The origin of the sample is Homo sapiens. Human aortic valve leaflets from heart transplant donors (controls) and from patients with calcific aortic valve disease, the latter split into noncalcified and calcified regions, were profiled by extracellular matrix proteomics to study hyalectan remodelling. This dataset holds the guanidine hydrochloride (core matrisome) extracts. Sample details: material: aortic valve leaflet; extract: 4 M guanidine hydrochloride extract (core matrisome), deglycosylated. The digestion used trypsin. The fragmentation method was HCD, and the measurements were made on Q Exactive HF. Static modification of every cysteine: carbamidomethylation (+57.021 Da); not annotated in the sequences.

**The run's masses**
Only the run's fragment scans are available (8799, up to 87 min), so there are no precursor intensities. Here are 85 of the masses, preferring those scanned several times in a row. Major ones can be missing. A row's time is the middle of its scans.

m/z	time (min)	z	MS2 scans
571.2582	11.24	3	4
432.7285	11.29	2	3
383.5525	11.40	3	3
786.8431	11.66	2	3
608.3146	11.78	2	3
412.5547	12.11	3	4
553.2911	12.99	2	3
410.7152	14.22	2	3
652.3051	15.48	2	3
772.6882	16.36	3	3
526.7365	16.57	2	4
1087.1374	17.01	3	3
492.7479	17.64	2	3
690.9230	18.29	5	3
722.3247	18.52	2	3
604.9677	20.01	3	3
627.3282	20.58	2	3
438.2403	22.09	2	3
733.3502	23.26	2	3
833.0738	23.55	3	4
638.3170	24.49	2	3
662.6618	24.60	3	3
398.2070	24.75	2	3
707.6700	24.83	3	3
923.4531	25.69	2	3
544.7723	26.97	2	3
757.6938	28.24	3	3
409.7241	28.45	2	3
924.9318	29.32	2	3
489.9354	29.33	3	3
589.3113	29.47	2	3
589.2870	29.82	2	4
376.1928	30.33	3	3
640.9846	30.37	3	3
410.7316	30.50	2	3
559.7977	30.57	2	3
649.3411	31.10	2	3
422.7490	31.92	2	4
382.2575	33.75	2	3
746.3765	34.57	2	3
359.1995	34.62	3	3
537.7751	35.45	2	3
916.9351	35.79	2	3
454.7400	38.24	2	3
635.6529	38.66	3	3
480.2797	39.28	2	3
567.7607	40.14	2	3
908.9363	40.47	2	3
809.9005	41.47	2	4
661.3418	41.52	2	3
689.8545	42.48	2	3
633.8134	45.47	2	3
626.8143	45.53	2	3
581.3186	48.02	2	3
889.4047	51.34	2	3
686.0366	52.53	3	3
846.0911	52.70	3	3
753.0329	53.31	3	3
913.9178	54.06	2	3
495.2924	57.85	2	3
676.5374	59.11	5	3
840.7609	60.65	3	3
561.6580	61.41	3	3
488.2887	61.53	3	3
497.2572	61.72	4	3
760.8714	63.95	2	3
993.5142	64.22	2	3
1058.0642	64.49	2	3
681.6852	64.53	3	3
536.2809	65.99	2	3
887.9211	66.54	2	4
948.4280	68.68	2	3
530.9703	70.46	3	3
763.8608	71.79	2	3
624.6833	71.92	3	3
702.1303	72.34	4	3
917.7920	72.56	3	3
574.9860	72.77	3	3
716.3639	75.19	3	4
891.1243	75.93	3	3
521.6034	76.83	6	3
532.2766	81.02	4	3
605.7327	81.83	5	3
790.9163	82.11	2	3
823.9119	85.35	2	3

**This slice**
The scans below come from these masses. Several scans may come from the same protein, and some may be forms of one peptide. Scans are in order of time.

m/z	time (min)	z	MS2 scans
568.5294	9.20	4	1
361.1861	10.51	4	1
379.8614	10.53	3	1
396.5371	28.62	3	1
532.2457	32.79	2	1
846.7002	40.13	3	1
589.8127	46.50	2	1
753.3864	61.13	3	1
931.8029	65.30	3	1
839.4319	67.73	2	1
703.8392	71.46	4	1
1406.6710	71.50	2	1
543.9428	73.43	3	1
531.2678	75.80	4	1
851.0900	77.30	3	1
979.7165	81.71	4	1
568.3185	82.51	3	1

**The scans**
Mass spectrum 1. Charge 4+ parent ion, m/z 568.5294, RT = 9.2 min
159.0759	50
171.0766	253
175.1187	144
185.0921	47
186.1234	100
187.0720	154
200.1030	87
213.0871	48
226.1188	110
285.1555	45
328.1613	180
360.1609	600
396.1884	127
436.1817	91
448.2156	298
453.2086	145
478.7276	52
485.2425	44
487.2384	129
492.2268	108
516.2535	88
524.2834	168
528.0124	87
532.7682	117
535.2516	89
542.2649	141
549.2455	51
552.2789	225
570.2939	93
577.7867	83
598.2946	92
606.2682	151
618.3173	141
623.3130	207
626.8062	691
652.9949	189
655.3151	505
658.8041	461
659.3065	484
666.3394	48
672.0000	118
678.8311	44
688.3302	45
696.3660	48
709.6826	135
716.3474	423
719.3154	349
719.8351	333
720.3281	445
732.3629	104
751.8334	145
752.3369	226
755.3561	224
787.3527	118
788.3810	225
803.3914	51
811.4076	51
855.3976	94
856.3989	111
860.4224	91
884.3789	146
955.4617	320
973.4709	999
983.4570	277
Peptide candidates: unassigned

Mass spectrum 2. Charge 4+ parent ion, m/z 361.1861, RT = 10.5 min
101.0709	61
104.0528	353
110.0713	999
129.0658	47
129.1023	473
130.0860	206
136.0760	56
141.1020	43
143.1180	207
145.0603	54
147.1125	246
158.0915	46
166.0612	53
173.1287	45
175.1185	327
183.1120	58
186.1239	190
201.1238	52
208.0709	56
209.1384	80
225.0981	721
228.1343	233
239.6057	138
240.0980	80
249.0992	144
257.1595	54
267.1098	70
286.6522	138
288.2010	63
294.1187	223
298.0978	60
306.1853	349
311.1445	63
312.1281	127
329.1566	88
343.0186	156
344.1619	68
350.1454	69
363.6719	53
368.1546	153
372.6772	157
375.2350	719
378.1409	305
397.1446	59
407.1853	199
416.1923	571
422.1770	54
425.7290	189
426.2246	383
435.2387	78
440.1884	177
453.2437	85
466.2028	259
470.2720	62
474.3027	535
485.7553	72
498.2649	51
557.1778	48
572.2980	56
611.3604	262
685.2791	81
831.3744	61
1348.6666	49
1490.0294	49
Peptide candidates: {"INVGGGLSGDHCKK": "99%"}
Source protein: Complement component C8 alpha chain (C8A, P07357)
Interpreted peaks: 147.11 [y1], 435.24 [y3], 572.30 [y4], 286.65 [y4++], 344.16 [y5++], 372.68 [y6++], 831.37 [y7], 416.19 [y7++], 228.13 [b2], 498.26 [b6], 129.10 [y1-H2O], 130.09 [y1-NH3], 363.67 [y6-H2O++], 407.19 [y7-H2O++], 470.27 [a6], 397.14 [internal SGDH], 110.07 [immonium H]

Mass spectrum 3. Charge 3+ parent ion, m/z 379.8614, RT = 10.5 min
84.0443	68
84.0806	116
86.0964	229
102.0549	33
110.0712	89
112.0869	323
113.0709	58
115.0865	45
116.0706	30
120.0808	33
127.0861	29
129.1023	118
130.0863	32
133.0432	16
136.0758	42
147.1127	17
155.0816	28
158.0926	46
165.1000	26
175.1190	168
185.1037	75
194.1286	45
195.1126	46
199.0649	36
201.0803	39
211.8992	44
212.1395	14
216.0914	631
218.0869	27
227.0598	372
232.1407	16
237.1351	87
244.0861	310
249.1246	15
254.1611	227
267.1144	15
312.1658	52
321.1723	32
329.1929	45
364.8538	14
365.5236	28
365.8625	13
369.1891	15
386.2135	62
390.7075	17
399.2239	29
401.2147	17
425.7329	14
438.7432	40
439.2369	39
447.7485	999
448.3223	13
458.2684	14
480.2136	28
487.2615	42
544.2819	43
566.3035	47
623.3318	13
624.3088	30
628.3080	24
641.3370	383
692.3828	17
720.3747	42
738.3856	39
Peptide candidates: {"GERGPPGPAGSR": "90%"}
Source protein: Collagen alpha-1(VII) chain (COL7A1, Q02388)
Interpreted peaks: 175.12 [y1], 487.26 [y5], 544.28 [y6], 641.34 [y7], 321.17 [y7++], 738.39 [y8], 249.12 [b5++], 158.09 [y1-NH3], 623.33 [y7-H2O], 624.31 [y7-NH3], 312.17 [y7-H2O++], 720.37 [y8-H2O], 480.21 [b5-NH3], 84.04 [immonium E-H2O], 102.05 [immonium E], 112.09 [immonium R-NH3]

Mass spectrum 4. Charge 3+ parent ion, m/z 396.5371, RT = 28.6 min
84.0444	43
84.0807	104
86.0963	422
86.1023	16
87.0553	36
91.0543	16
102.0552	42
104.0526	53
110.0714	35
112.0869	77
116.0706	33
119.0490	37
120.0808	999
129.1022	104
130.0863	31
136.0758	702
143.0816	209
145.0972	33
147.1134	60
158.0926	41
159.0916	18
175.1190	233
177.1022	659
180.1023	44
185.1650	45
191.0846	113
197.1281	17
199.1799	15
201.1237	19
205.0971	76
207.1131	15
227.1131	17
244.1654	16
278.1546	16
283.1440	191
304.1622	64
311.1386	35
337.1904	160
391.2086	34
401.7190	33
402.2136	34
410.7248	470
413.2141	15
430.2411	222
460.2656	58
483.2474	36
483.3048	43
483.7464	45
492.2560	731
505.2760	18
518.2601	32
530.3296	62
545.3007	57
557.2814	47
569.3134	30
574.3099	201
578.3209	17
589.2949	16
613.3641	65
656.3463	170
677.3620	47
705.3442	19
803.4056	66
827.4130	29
Peptide candidates: {"GFYFSRPASR": "99%"}
Source protein: Insulin-like growth factor 2 (IGF2, P01344)
Interpreted peaks: 175.12 [y1], 430.24 [y4], 337.19 [y6++], 410.72 [y7++], 492.26 [y8++], 205.10 [b2], 158.09 [y1-NH3], 413.21 [y4-NH3], 207.11 [y4-NH3++], 569.31 [y5-NH3], 656.35 [y6-NH3], 401.72 [y7-H2O++], 402.21 [y7-NH3++], 483.25 [y8-H2O++], 483.75 [y8-NH3++], 557.28 [y9-NH3++], 177.10 [a2], 283.14 [internal FY-CO], 311.14 [internal FY], 391.21 [internal FSR], 112.09 [immonium R-NH3], 120.08 [immonium F], 136.08 [immonium Y]

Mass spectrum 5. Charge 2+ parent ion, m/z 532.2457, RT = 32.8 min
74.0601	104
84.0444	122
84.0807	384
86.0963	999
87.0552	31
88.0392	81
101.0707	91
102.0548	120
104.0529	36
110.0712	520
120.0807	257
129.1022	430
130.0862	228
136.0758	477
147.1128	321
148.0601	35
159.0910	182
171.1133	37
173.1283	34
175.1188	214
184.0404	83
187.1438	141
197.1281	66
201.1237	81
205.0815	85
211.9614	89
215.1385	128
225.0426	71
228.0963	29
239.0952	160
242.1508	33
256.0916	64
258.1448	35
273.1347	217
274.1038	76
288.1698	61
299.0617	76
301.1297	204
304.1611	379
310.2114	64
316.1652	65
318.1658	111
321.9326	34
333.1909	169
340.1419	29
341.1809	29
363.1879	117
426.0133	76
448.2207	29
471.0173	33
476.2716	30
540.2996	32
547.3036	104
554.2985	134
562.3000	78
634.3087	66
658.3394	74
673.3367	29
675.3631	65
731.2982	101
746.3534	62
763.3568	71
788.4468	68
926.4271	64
Peptide candidates: {"HYSLDDWK": "99%"}
Source protein: GMP reductase 1 (GMPR, P36959)
Interpreted peaks: 147.11 [y1], 333.19 [y2], 448.22 [y3], 763.36 [y6], 926.43 [y7], 301.13 [b2], 731.30 [b6], 129.10 [y1-H2O], 130.09 [y1-NH3], 316.17 [y2-NH3], 273.13 [a2], 173.13 [internal SL-CO], 201.12 [internal SL], 84.08 [immonium K-NH3], 86.10 [immonium L/I], 88.04 [immonium D], 110.07 [immonium H], 136.08 [immonium Y], 159.09 [immonium W]

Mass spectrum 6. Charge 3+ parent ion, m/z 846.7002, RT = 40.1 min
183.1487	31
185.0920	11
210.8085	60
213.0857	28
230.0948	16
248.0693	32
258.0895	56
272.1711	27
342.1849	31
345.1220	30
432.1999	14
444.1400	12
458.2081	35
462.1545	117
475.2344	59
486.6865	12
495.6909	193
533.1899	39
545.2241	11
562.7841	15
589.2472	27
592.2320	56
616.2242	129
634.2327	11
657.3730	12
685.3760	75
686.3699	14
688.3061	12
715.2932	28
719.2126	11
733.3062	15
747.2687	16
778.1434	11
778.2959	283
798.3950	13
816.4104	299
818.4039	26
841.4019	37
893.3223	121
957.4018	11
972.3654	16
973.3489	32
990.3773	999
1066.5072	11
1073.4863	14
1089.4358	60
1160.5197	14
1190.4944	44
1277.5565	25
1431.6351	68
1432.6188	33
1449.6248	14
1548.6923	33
Peptide candidates: {"KVSCPIMPCSN[+0.9840]ATVPDGECCPR with an M+2 precursor": "65%", "KVSCPIMPCSNATVPDGECCPR with an M+3 precursor": "20%"}
The 1 Da shift has two readings: isotope or deamidation.
Source protein: Thrombospondin-1 (THBS1, P07996)
Interpreted peaks, taking the likeliest candidate: 272.17 [y2], 432.20 [y3], 592.23 [y4], 778.30 [y6], 893.32 [y7], 990.38 [y8], 495.69 [y8++], 1089.44 [y9], 545.22 [y9++], 1190.49 [y10], 475.23 [b4], 685.38 [b6], 816.41 [b7], 1073.49 [b9], 1160.52 [b10], 972.37 [y8-H2O], 973.35 [y8-NH3], 486.69 [y8-H2O++], 458.21 [b4-NH3], 798.40 [b7-H2O], 657.37 [a6], 185.09 [internal PD-CO], 213.09 [internal PD], 230.09 [internal CP-CO], 248.07 [internal SC], 258.09 [internal CP], 342.18 [internal PIM], 345.12 [internal SCP], 719.21 [internal PDGECC]

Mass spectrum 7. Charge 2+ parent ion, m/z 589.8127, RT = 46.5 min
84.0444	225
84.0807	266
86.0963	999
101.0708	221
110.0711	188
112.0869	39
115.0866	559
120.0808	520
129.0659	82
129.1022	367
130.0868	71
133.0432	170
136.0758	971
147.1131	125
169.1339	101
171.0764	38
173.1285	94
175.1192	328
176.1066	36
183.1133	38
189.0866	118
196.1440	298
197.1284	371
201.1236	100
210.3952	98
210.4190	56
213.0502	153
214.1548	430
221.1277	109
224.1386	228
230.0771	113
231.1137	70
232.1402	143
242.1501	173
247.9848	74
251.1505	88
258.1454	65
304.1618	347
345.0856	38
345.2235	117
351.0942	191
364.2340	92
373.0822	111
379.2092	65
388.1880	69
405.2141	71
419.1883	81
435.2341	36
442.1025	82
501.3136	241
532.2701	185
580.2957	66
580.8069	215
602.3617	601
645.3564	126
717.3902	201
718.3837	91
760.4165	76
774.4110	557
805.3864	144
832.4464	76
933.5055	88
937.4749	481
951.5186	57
Peptide candidates: {"QLYGDTGVLGR": "99%"}
Source protein: Complement component C8 gamma chain (C8G, P07360)
Interpreted peaks: 175.12 [y1], 232.14 [y2], 345.22 [y3], 501.31 [y5], 602.36 [y6], 717.39 [y7], 774.41 [y8], 937.47 [y9], 242.15 [b2], 405.21 [b3], 224.14 [b2-H2O], 388.19 [b3-NH3], 101.07 [a1], 214.15 [a2], 580.81 [parent-H2O++], 258.15 [internal TGV], 84.04 [immonium Q-NH3], 86.10 [immonium L/I], 112.09 [immonium R-NH3], 136.08 [immonium Y]

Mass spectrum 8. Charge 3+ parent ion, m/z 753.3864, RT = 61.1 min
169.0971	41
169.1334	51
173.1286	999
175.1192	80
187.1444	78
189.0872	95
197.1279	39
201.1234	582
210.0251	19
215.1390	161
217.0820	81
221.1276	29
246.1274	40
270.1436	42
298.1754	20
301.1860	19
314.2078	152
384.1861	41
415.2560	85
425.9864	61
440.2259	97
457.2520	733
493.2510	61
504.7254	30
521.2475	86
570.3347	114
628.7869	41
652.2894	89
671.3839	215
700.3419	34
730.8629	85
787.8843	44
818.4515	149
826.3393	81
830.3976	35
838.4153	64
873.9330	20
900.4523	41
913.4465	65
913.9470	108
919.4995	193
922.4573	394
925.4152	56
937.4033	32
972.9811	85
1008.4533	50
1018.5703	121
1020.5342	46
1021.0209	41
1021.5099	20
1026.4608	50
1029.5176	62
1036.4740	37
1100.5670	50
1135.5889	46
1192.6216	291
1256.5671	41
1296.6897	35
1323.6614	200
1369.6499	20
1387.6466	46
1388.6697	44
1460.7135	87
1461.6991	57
Peptide candidates: no reliable match

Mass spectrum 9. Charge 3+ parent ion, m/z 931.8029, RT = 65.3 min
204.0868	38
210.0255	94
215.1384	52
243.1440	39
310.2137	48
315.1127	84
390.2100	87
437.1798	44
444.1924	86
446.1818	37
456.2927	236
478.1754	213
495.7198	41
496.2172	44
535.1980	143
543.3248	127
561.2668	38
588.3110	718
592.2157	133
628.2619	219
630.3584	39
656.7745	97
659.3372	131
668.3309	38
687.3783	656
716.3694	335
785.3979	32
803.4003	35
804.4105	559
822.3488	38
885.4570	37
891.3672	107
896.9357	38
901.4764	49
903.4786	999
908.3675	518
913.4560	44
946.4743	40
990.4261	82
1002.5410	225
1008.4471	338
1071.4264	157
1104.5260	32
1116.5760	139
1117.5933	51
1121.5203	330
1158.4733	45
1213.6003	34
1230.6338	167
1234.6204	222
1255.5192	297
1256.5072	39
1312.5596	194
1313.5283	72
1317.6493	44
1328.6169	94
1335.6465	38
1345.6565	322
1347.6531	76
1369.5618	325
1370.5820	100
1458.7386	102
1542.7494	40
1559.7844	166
Peptide candidates: {"NKGCSSSTSVLLTLDNNVVN[+0.9840]GSSPAIR with an M+2 precursor": "90%"}
Source protein: Thrombospondin-1 (THBS1, P07996)
Interpreted peaks: 456.29 [y4], 543.32 [y5], 630.36 [y6], 687.38 [y7], 901.48 [y9], 243.14 [b2], 822.35 [b8], 1008.45 [b10], 1121.52 [b11], 561.27 [b11++], 1234.62 [b12], 1335.65 [b13], 668.33 [b13++], 891.37 [b9-H2O], 446.18 [b9-H2O++], 990.43 [b10-H2O], 495.72 [b10-H2O++], 496.22 [b10-NH3++], 1317.65 [b13-H2O], 659.34 [b13-H2O++], 716.37 [b14-NH3++]

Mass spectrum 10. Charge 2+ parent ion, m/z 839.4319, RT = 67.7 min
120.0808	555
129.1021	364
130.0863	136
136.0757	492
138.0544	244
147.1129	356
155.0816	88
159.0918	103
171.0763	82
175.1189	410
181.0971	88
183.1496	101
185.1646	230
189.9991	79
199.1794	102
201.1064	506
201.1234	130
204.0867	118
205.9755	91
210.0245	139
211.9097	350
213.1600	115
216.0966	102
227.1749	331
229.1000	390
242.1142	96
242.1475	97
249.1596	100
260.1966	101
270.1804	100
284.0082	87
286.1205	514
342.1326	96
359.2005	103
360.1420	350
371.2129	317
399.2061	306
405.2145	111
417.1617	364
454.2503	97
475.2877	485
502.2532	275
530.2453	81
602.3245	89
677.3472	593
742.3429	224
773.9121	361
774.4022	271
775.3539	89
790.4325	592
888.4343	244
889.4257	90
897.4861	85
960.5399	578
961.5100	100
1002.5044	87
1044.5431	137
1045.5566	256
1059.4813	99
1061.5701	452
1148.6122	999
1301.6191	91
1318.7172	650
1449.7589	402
Peptide candidates: {"MPMGLSTGIISDSQIK": "99%"}
Source protein: Coagulation factor V (F5, P12259)
Interpreted peaks: 147.11 [y1], 260.20 [y2], 475.29 [y4], 677.35 [y6], 790.43 [y7], 960.54 [y9], 1061.57 [y10], 1148.61 [y11], 1318.72 [y13], 1449.76 [y14], 773.91 [y15++], 229.10 [b2], 360.14 [b3], 417.16 [b4], 530.25 [b5], 775.35 [b8], 888.43 [b9], 129.10 [y1-H2O], 130.09 [y1-NH3], 1044.54 [y10-NH3], 342.13 [b3-H2O], 201.11 [a2], 502.25 [a5], 199.18 [internal II-CO], 201.12 [internal LS], 216.10 [internal SQ], 227.17 [internal II], 286.12 [internal PMG], 399.21 [internal PMGL]

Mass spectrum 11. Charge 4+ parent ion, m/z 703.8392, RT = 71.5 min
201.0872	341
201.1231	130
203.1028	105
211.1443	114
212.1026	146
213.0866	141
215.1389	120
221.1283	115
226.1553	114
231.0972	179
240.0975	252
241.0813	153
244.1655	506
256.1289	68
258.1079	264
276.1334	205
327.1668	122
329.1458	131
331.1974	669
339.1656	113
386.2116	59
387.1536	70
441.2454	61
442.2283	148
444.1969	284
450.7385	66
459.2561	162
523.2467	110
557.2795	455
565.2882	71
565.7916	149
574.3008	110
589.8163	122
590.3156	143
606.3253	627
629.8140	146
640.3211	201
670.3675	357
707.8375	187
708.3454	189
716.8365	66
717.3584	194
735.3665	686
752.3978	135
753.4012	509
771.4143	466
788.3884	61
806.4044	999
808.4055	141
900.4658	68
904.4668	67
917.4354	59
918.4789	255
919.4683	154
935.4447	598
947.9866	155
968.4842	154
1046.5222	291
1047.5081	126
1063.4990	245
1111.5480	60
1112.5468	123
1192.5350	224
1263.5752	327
Peptide candidates: {"LPTQN[+0.9840]ITFQTESSVAEQEAEFQSPK with an M+2 precursor": "50%", "LPTQ[+0.9840]NITFQTESSVAEQEAEFQSPK with an M+2 precursor": "15%", "LPTQNITFQ[+0.9840]TESSVAEQEAEFQSPK with an M+2 precursor": "15%", "LPTQNITFQTESSVAEQEAEFQSPK with an M+3 precursor": "5%"}
The 1 Da shift has two readings: isotope or deamidation.
Source protein: Inter-alpha-trypsin inhibitor heavy chain H4 (ITIH4, Q14624)
Interpreted peaks, taking the likeliest candidate: 244.17 [y2], 331.20 [y3], 459.26 [y4], 606.33 [y5], 735.37 [y6], 806.40 [y7], 935.44 [y8], 1063.50 [y9], 1263.58 [y11], 211.14 [b2], 226.16 [y2-H2O], 441.25 [y4-H2O], 442.23 [y4-NH3], 221.13 [y4-H2O++], 717.36 [y6-H2O], 788.39 [y7-H2O], 917.44 [y8-H2O], 523.25 [y9-H2O++], 716.84 [y13-NH3++], 201.09 [internal AE], 203.10 [internal TE-CO], 213.09 [internal TE-H2O], 215.14 [internal IT], 231.10 [internal TE], 240.10 [internal EQ-H2O], 258.11 [internal EQ], 276.13 [internal FQ], 327.17 [internal PTQ], 329.15 [internal AEQ], 387.15 [internal EQE]

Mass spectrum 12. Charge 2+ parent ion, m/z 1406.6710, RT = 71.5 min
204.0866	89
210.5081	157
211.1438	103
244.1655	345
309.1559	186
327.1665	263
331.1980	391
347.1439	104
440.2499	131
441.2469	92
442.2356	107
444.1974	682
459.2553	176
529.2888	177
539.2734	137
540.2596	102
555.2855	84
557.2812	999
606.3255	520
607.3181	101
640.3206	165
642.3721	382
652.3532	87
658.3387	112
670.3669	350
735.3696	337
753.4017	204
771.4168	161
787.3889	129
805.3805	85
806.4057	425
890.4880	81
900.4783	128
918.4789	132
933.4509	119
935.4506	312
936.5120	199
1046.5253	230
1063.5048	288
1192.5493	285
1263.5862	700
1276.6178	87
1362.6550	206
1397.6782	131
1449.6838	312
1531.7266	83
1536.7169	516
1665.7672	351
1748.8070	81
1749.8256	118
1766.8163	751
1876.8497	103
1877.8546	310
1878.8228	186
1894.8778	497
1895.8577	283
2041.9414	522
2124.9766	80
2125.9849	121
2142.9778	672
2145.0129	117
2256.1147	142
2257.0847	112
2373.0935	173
Peptide candidates: {"LPTQN[+0.9840]ITFQTESSVAEQEAEFQSPK with an M+2 precursor": "85%", "something unlisted": "15%"}
Source protein: Inter-alpha-trypsin inhibitor heavy chain H4 (ITIH4, Q14624)
Interpreted peaks: 244.17 [y2], 331.20 [y3], 459.26 [y4], 606.33 [y5], 735.37 [y6], 806.41 [y7], 935.45 [y8], 1063.50 [y9], 1192.55 [y10], 1263.59 [y11], 1362.66 [y12], 1449.68 [y13], 1536.72 [y14], 1665.77 [y15], 1766.82 [y16], 1894.88 [y17], 2041.94 [y18], 2142.98 [y19], 211.14 [b2], 440.25 [b4], 555.29 [b5], 441.25 [y4-H2O], 442.24 [y4-NH3], 1748.81 [y16-H2O], 1876.85 [y17-H2O], 1877.85 [y17-NH3], 2124.98 [y19-H2O], 2125.98 [y19-NH3], 309.16 [internal PTQ-H2O], 327.17 [internal PTQ]

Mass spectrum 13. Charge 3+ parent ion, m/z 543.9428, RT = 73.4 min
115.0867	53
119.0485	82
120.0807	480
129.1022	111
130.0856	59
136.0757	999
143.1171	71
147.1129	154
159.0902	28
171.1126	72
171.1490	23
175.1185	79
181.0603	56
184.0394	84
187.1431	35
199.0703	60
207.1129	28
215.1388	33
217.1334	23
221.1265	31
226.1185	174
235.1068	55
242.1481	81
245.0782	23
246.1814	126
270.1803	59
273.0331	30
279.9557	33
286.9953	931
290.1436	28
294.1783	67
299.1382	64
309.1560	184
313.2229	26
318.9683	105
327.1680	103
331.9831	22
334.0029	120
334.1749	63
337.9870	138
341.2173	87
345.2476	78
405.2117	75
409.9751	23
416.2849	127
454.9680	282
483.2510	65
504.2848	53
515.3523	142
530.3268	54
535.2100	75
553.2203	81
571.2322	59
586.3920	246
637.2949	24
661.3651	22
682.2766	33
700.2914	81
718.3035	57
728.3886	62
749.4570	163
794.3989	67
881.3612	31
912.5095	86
Peptide candidates: {"EDPQTFYYAVAVVK": "99%"}
Source protein: Serotransferrin (TF, P02787)
Interpreted peaks: 147.11 [y1], 246.18 [y2], 345.25 [y3], 416.28 [y4], 515.35 [y5], 586.39 [y6], 749.46 [y7], 912.51 [y8], 245.08 [b2], 571.23 [b5], 718.30 [b6], 881.36 [b7], 129.10 [y1-H2O], 130.09 [y1-NH3], 553.22 [b5-H2O], 700.29 [b6-H2O], 143.12 [internal AV-CO], 171.11 [internal AV], 207.11 [internal YA-CO], 226.12 [internal PQ], 235.11 [internal YA], 242.15 [internal AVA], 270.18 [internal VAV], 309.16 [internal PQT-H2O], 327.17 [internal PQT], 334.17 [internal YAV], 341.22 [internal AVAV], 405.21 [internal YAVA], 637.29 [internal PQTFY], 120.08 [immonium F], 136.08 [immonium Y]

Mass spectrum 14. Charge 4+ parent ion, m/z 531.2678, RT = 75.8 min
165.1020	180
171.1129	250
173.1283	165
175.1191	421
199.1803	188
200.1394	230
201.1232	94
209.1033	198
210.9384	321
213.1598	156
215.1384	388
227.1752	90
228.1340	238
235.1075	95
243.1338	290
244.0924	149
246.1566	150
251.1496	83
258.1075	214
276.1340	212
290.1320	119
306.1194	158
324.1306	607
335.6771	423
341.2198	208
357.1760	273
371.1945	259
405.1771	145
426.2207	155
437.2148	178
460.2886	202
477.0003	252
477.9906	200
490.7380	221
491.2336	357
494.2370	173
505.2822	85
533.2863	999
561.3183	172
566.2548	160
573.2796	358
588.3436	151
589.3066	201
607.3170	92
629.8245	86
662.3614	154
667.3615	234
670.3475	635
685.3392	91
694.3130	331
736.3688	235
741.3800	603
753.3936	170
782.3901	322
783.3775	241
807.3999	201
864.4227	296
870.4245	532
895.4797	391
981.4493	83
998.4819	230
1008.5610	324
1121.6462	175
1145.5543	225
Peptide candidates: {"GLDAHLEQIFQEAHGMVAR": "99%"}
Source protein: Spectrin beta chain, erythrocytic (SPTB, P11277)
Interpreted peaks: 175.12 [y1], 246.16 [y2], 533.29 [y5], 670.35 [y6], 335.68 [y6++], 741.38 [y7], 371.19 [y7++], 870.42 [y8], 998.48 [y9], 1145.55 [y10], 573.28 [y10++], 629.82 [y11++], 171.11 [b2], 357.18 [b4], 494.24 [b5], 607.32 [b6], 736.37 [b7], 864.42 [b8], 981.45 [y9-NH3], 490.74 [y9-H2O++], 491.23 [y9-NH3++], 685.34 [y12-NH3++], 209.10 [internal AH], 215.14 [internal LE-CO], 243.13 [internal LE], 251.15 [internal HL], 258.11 [internal EQ], 276.13 [internal FQ], 324.13 [internal DAH], 405.18 [internal FQE], 437.21 [internal LDAH]

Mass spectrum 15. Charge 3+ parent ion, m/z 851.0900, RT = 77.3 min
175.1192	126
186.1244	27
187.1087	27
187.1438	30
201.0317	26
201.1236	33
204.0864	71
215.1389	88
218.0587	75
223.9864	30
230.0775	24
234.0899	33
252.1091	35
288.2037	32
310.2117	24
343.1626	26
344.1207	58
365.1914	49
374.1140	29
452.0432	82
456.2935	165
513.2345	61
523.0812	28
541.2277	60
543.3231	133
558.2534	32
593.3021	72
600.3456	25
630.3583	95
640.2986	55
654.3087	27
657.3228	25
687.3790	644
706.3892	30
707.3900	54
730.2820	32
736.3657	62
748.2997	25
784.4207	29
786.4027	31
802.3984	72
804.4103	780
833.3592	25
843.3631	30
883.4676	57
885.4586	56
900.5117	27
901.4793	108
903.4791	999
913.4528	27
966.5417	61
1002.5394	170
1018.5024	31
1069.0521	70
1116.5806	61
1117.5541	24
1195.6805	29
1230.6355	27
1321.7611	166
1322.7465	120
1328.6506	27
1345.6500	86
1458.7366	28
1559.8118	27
Peptide candidates: {"GCSSSTSVLLTLDNNVVN[+0.9840]GSSPAIR with an M+2 precursor": "90%"}
Source protein: Thrombospondin-1 (THBS1, P07996)
Interpreted peaks: 175.12 [y1], 288.20 [y2], 456.29 [y4], 543.32 [y5], 630.36 [y6], 687.38 [y7], 901.48 [y9], 218.06 [b2], 883.47 [y9-H2O], 374.11 [b4-H2O], 748.30 [b8-H2O], 343.16 [internal LDN], 344.12 [internal DNN]

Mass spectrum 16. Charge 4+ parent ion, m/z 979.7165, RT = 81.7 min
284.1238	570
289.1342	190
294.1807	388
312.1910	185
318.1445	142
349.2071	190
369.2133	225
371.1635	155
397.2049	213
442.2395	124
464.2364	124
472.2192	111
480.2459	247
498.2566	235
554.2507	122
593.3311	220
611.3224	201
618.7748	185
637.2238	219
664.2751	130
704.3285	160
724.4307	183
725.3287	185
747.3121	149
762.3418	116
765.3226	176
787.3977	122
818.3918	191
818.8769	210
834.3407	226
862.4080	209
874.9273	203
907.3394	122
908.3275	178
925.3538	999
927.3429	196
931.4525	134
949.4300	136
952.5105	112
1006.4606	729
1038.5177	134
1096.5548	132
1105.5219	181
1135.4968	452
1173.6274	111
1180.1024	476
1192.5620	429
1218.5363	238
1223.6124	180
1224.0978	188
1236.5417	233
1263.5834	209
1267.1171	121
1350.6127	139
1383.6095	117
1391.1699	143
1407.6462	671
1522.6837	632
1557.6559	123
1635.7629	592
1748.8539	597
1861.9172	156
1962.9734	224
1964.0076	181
Peptide candidates: {"KCPDYTCPITFSSPADITILLDGSASVGSHNFDTTK": "99%"}
Source protein: Collagen alpha-1(VI) chain (COL6A1, P12109)
Interpreted peaks: 349.21 [y3], 464.24 [y4], 862.41 [y7], 949.43 [y8], 1006.46 [y9], 1105.52 [y10], 1192.56 [y11], 1263.58 [y12], 1350.61 [y13], 1407.65 [y14], 704.33 [y14++], 1522.68 [y15], 1635.76 [y16], 818.39 [y16++], 1748.85 [y17], 874.93 [y17++], 1861.92 [y18], 931.45 [y18++], 1962.97 [y19], 1038.52 [y20++], 1180.10 [y23++], 1223.61 [y24++], 1267.12 [y25++], 1391.17 [y27++], 289.13 [b2], 664.28 [b5], 765.32 [b6], 925.35 [b7], 1135.50 [b9], 1236.54 [b10], 618.77 [b10++], 1383.61 [b11], 1557.66 [b13], 747.31 [b6-H2O], 907.34 [b7-H2O], 908.33 [b7-NH3], 1218.54 [b10-H2O], 284.12 [internal PAD], 294.18 [internal PIT-H2O], 312.19 [internal PIT], 397.20 [internal PADI], 472.22 [internal TCPI], 498.26 [internal PADIT], 637.22 [internal PDYTC]

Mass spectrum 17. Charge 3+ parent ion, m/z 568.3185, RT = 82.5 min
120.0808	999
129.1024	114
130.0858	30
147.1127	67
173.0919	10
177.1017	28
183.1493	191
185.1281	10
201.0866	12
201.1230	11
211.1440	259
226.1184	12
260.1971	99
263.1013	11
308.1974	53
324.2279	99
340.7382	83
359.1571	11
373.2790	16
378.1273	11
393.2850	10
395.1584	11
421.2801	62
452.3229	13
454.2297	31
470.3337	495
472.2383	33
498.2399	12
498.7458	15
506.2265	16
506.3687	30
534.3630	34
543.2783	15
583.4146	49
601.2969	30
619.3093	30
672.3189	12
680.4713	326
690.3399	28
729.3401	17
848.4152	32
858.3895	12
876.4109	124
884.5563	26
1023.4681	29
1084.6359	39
Peptide candidates: {"FM[+15.9949]DASALTGIPLPLIK": "90%"}
Source protein: Cyclin-dependent kinase 2 (CDK2, P24941)
Interpreted peaks: 147.11 [y1], 260.20 [y2], 373.28 [y3], 470.33 [y4], 583.41 [y5], 680.47 [y6], 340.74 [y6++], 1023.47 [b10], 129.10 [y1-H2O], 130.09 [y1-NH3], 452.32 [y4-H2O], 183.15 [internal IP-CO], 185.13 [internal AL], 211.14 [internal IP], 308.20 [internal PLP], 324.23 [internal IPL], 421.28 [internal IPLP], 534.36 [internal PLPLI], 120.08 [immonium F]

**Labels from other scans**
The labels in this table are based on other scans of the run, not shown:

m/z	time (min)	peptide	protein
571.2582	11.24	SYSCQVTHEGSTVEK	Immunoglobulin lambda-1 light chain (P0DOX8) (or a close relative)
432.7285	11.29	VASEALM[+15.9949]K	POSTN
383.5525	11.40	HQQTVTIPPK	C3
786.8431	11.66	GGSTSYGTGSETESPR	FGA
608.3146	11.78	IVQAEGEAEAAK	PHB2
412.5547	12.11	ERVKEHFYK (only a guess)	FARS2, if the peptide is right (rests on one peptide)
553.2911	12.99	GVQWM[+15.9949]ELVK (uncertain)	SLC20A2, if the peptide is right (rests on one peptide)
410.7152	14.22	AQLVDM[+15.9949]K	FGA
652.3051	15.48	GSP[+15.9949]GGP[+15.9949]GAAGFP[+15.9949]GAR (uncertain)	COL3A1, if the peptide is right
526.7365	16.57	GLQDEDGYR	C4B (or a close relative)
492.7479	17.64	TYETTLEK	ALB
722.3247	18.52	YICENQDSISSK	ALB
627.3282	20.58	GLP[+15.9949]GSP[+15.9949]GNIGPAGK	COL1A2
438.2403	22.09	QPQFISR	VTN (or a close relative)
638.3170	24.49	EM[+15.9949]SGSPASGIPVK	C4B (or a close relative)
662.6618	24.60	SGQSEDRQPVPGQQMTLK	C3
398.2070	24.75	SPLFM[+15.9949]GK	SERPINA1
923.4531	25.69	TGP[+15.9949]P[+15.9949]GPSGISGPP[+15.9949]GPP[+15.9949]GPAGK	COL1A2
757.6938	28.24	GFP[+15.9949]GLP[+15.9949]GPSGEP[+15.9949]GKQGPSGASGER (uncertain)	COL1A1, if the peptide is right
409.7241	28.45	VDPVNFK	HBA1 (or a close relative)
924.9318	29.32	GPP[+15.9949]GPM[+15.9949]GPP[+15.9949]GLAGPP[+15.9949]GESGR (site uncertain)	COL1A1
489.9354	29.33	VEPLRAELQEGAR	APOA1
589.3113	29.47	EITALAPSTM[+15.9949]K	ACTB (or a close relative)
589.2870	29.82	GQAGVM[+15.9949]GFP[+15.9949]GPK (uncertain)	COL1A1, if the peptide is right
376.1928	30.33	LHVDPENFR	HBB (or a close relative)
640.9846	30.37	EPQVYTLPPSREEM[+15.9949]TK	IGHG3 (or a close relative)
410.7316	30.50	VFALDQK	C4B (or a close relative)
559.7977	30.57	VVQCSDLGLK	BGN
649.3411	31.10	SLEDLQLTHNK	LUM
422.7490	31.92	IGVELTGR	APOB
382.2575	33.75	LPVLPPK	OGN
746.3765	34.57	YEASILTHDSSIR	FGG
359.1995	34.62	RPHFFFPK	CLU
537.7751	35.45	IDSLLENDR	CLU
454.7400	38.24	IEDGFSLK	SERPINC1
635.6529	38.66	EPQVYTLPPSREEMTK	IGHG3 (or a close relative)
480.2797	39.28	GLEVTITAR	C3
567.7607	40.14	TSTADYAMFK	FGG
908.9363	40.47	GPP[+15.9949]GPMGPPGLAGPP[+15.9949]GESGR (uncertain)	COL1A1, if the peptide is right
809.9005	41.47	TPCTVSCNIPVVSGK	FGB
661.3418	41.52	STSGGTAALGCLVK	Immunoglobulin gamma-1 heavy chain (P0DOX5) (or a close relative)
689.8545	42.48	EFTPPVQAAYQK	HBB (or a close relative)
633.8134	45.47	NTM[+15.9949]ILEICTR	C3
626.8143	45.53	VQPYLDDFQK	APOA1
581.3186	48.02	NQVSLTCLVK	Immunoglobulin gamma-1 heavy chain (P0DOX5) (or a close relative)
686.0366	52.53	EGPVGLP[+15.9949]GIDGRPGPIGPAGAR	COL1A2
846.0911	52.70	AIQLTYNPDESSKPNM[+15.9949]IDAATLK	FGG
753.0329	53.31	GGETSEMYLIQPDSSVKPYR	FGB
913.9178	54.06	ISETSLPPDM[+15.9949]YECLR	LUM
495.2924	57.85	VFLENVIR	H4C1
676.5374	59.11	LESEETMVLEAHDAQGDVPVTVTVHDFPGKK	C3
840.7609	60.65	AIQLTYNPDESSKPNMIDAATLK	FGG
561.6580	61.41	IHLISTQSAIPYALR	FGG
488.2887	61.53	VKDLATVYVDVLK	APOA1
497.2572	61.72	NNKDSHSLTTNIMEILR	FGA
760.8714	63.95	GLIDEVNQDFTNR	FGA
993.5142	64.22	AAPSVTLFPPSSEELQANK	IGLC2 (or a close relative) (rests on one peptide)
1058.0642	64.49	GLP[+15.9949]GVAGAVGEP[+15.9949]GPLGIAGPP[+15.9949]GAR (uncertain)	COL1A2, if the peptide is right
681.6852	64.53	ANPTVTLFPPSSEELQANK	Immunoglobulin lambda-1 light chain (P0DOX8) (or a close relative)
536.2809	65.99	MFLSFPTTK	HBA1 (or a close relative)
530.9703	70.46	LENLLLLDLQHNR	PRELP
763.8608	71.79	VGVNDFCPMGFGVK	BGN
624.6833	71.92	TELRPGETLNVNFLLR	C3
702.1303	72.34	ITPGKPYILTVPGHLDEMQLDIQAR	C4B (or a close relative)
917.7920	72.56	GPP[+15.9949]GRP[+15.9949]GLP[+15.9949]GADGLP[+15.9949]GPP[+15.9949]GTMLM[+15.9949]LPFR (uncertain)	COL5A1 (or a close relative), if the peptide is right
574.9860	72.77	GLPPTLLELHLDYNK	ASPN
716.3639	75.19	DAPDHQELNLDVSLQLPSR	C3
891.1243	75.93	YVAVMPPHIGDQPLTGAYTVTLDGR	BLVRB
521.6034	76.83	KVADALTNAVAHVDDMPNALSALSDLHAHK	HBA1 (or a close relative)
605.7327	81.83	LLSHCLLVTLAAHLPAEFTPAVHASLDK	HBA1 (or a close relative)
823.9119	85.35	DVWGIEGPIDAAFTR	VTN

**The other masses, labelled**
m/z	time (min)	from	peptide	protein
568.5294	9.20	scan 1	unknown	-
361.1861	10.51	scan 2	INVGGGLSGDHCKK	C8A
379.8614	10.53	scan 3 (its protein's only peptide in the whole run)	GERGPPGPAGSR	COL7A1 (rests on one peptide)
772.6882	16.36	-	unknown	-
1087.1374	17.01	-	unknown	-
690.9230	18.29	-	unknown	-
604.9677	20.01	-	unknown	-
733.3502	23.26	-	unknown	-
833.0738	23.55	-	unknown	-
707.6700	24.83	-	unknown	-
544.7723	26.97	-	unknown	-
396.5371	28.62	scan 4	GFYFSRPASR	IGF2
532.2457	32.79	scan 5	HYSLDDWK	GMPR
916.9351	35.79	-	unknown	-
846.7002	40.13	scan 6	KVSCPIMPCSN[+0.9840]ATVPDGECCPR with an M+2 precursor (uncertain)	THBS1
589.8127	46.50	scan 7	QLYGDTGVLGR	C8G
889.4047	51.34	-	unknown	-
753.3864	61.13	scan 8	unknown	-
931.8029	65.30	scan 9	NKGCSSSTSVLLTLDNNVVN[+0.9840]GSSPAIR with an M+2 precursor	THBS1
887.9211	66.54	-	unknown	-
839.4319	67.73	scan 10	MPMGLSTGIISDSQIK	F5
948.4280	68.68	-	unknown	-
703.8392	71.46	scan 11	LPTQN[+0.9840]ITFQTESSVAEQEAEFQSPK with an M+2 precursor (uncertain)	ITIH4
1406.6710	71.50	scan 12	LPTQN[+0.9840]ITFQTESSVAEQEAEFQSPK with an M+2 precursor	ITIH4
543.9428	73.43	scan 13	EDPQTFYYAVAVVK	TF
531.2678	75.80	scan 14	GLDAHLEQIFQEAHGMVAR	SPTB
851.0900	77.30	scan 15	GCSSSTSVLLTLDNNVVN[+0.9840]GSSPAIR with an M+2 precursor	THBS1
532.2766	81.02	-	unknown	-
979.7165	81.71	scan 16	KCPDYTCPITFSSPADITILLDGSASVGSHNFDTTK	COL6A1
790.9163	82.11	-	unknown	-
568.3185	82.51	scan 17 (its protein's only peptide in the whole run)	FM[+15.9949]DASALTGIPLPLIK	CDK2 (rests on one peptide)

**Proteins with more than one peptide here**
- Scans 6, 9 and 15: 3 peptides of Thrombospondin-1 (THBS1, P07996). These scans cover residues 229-255 and 350-371 of its 1170 residues.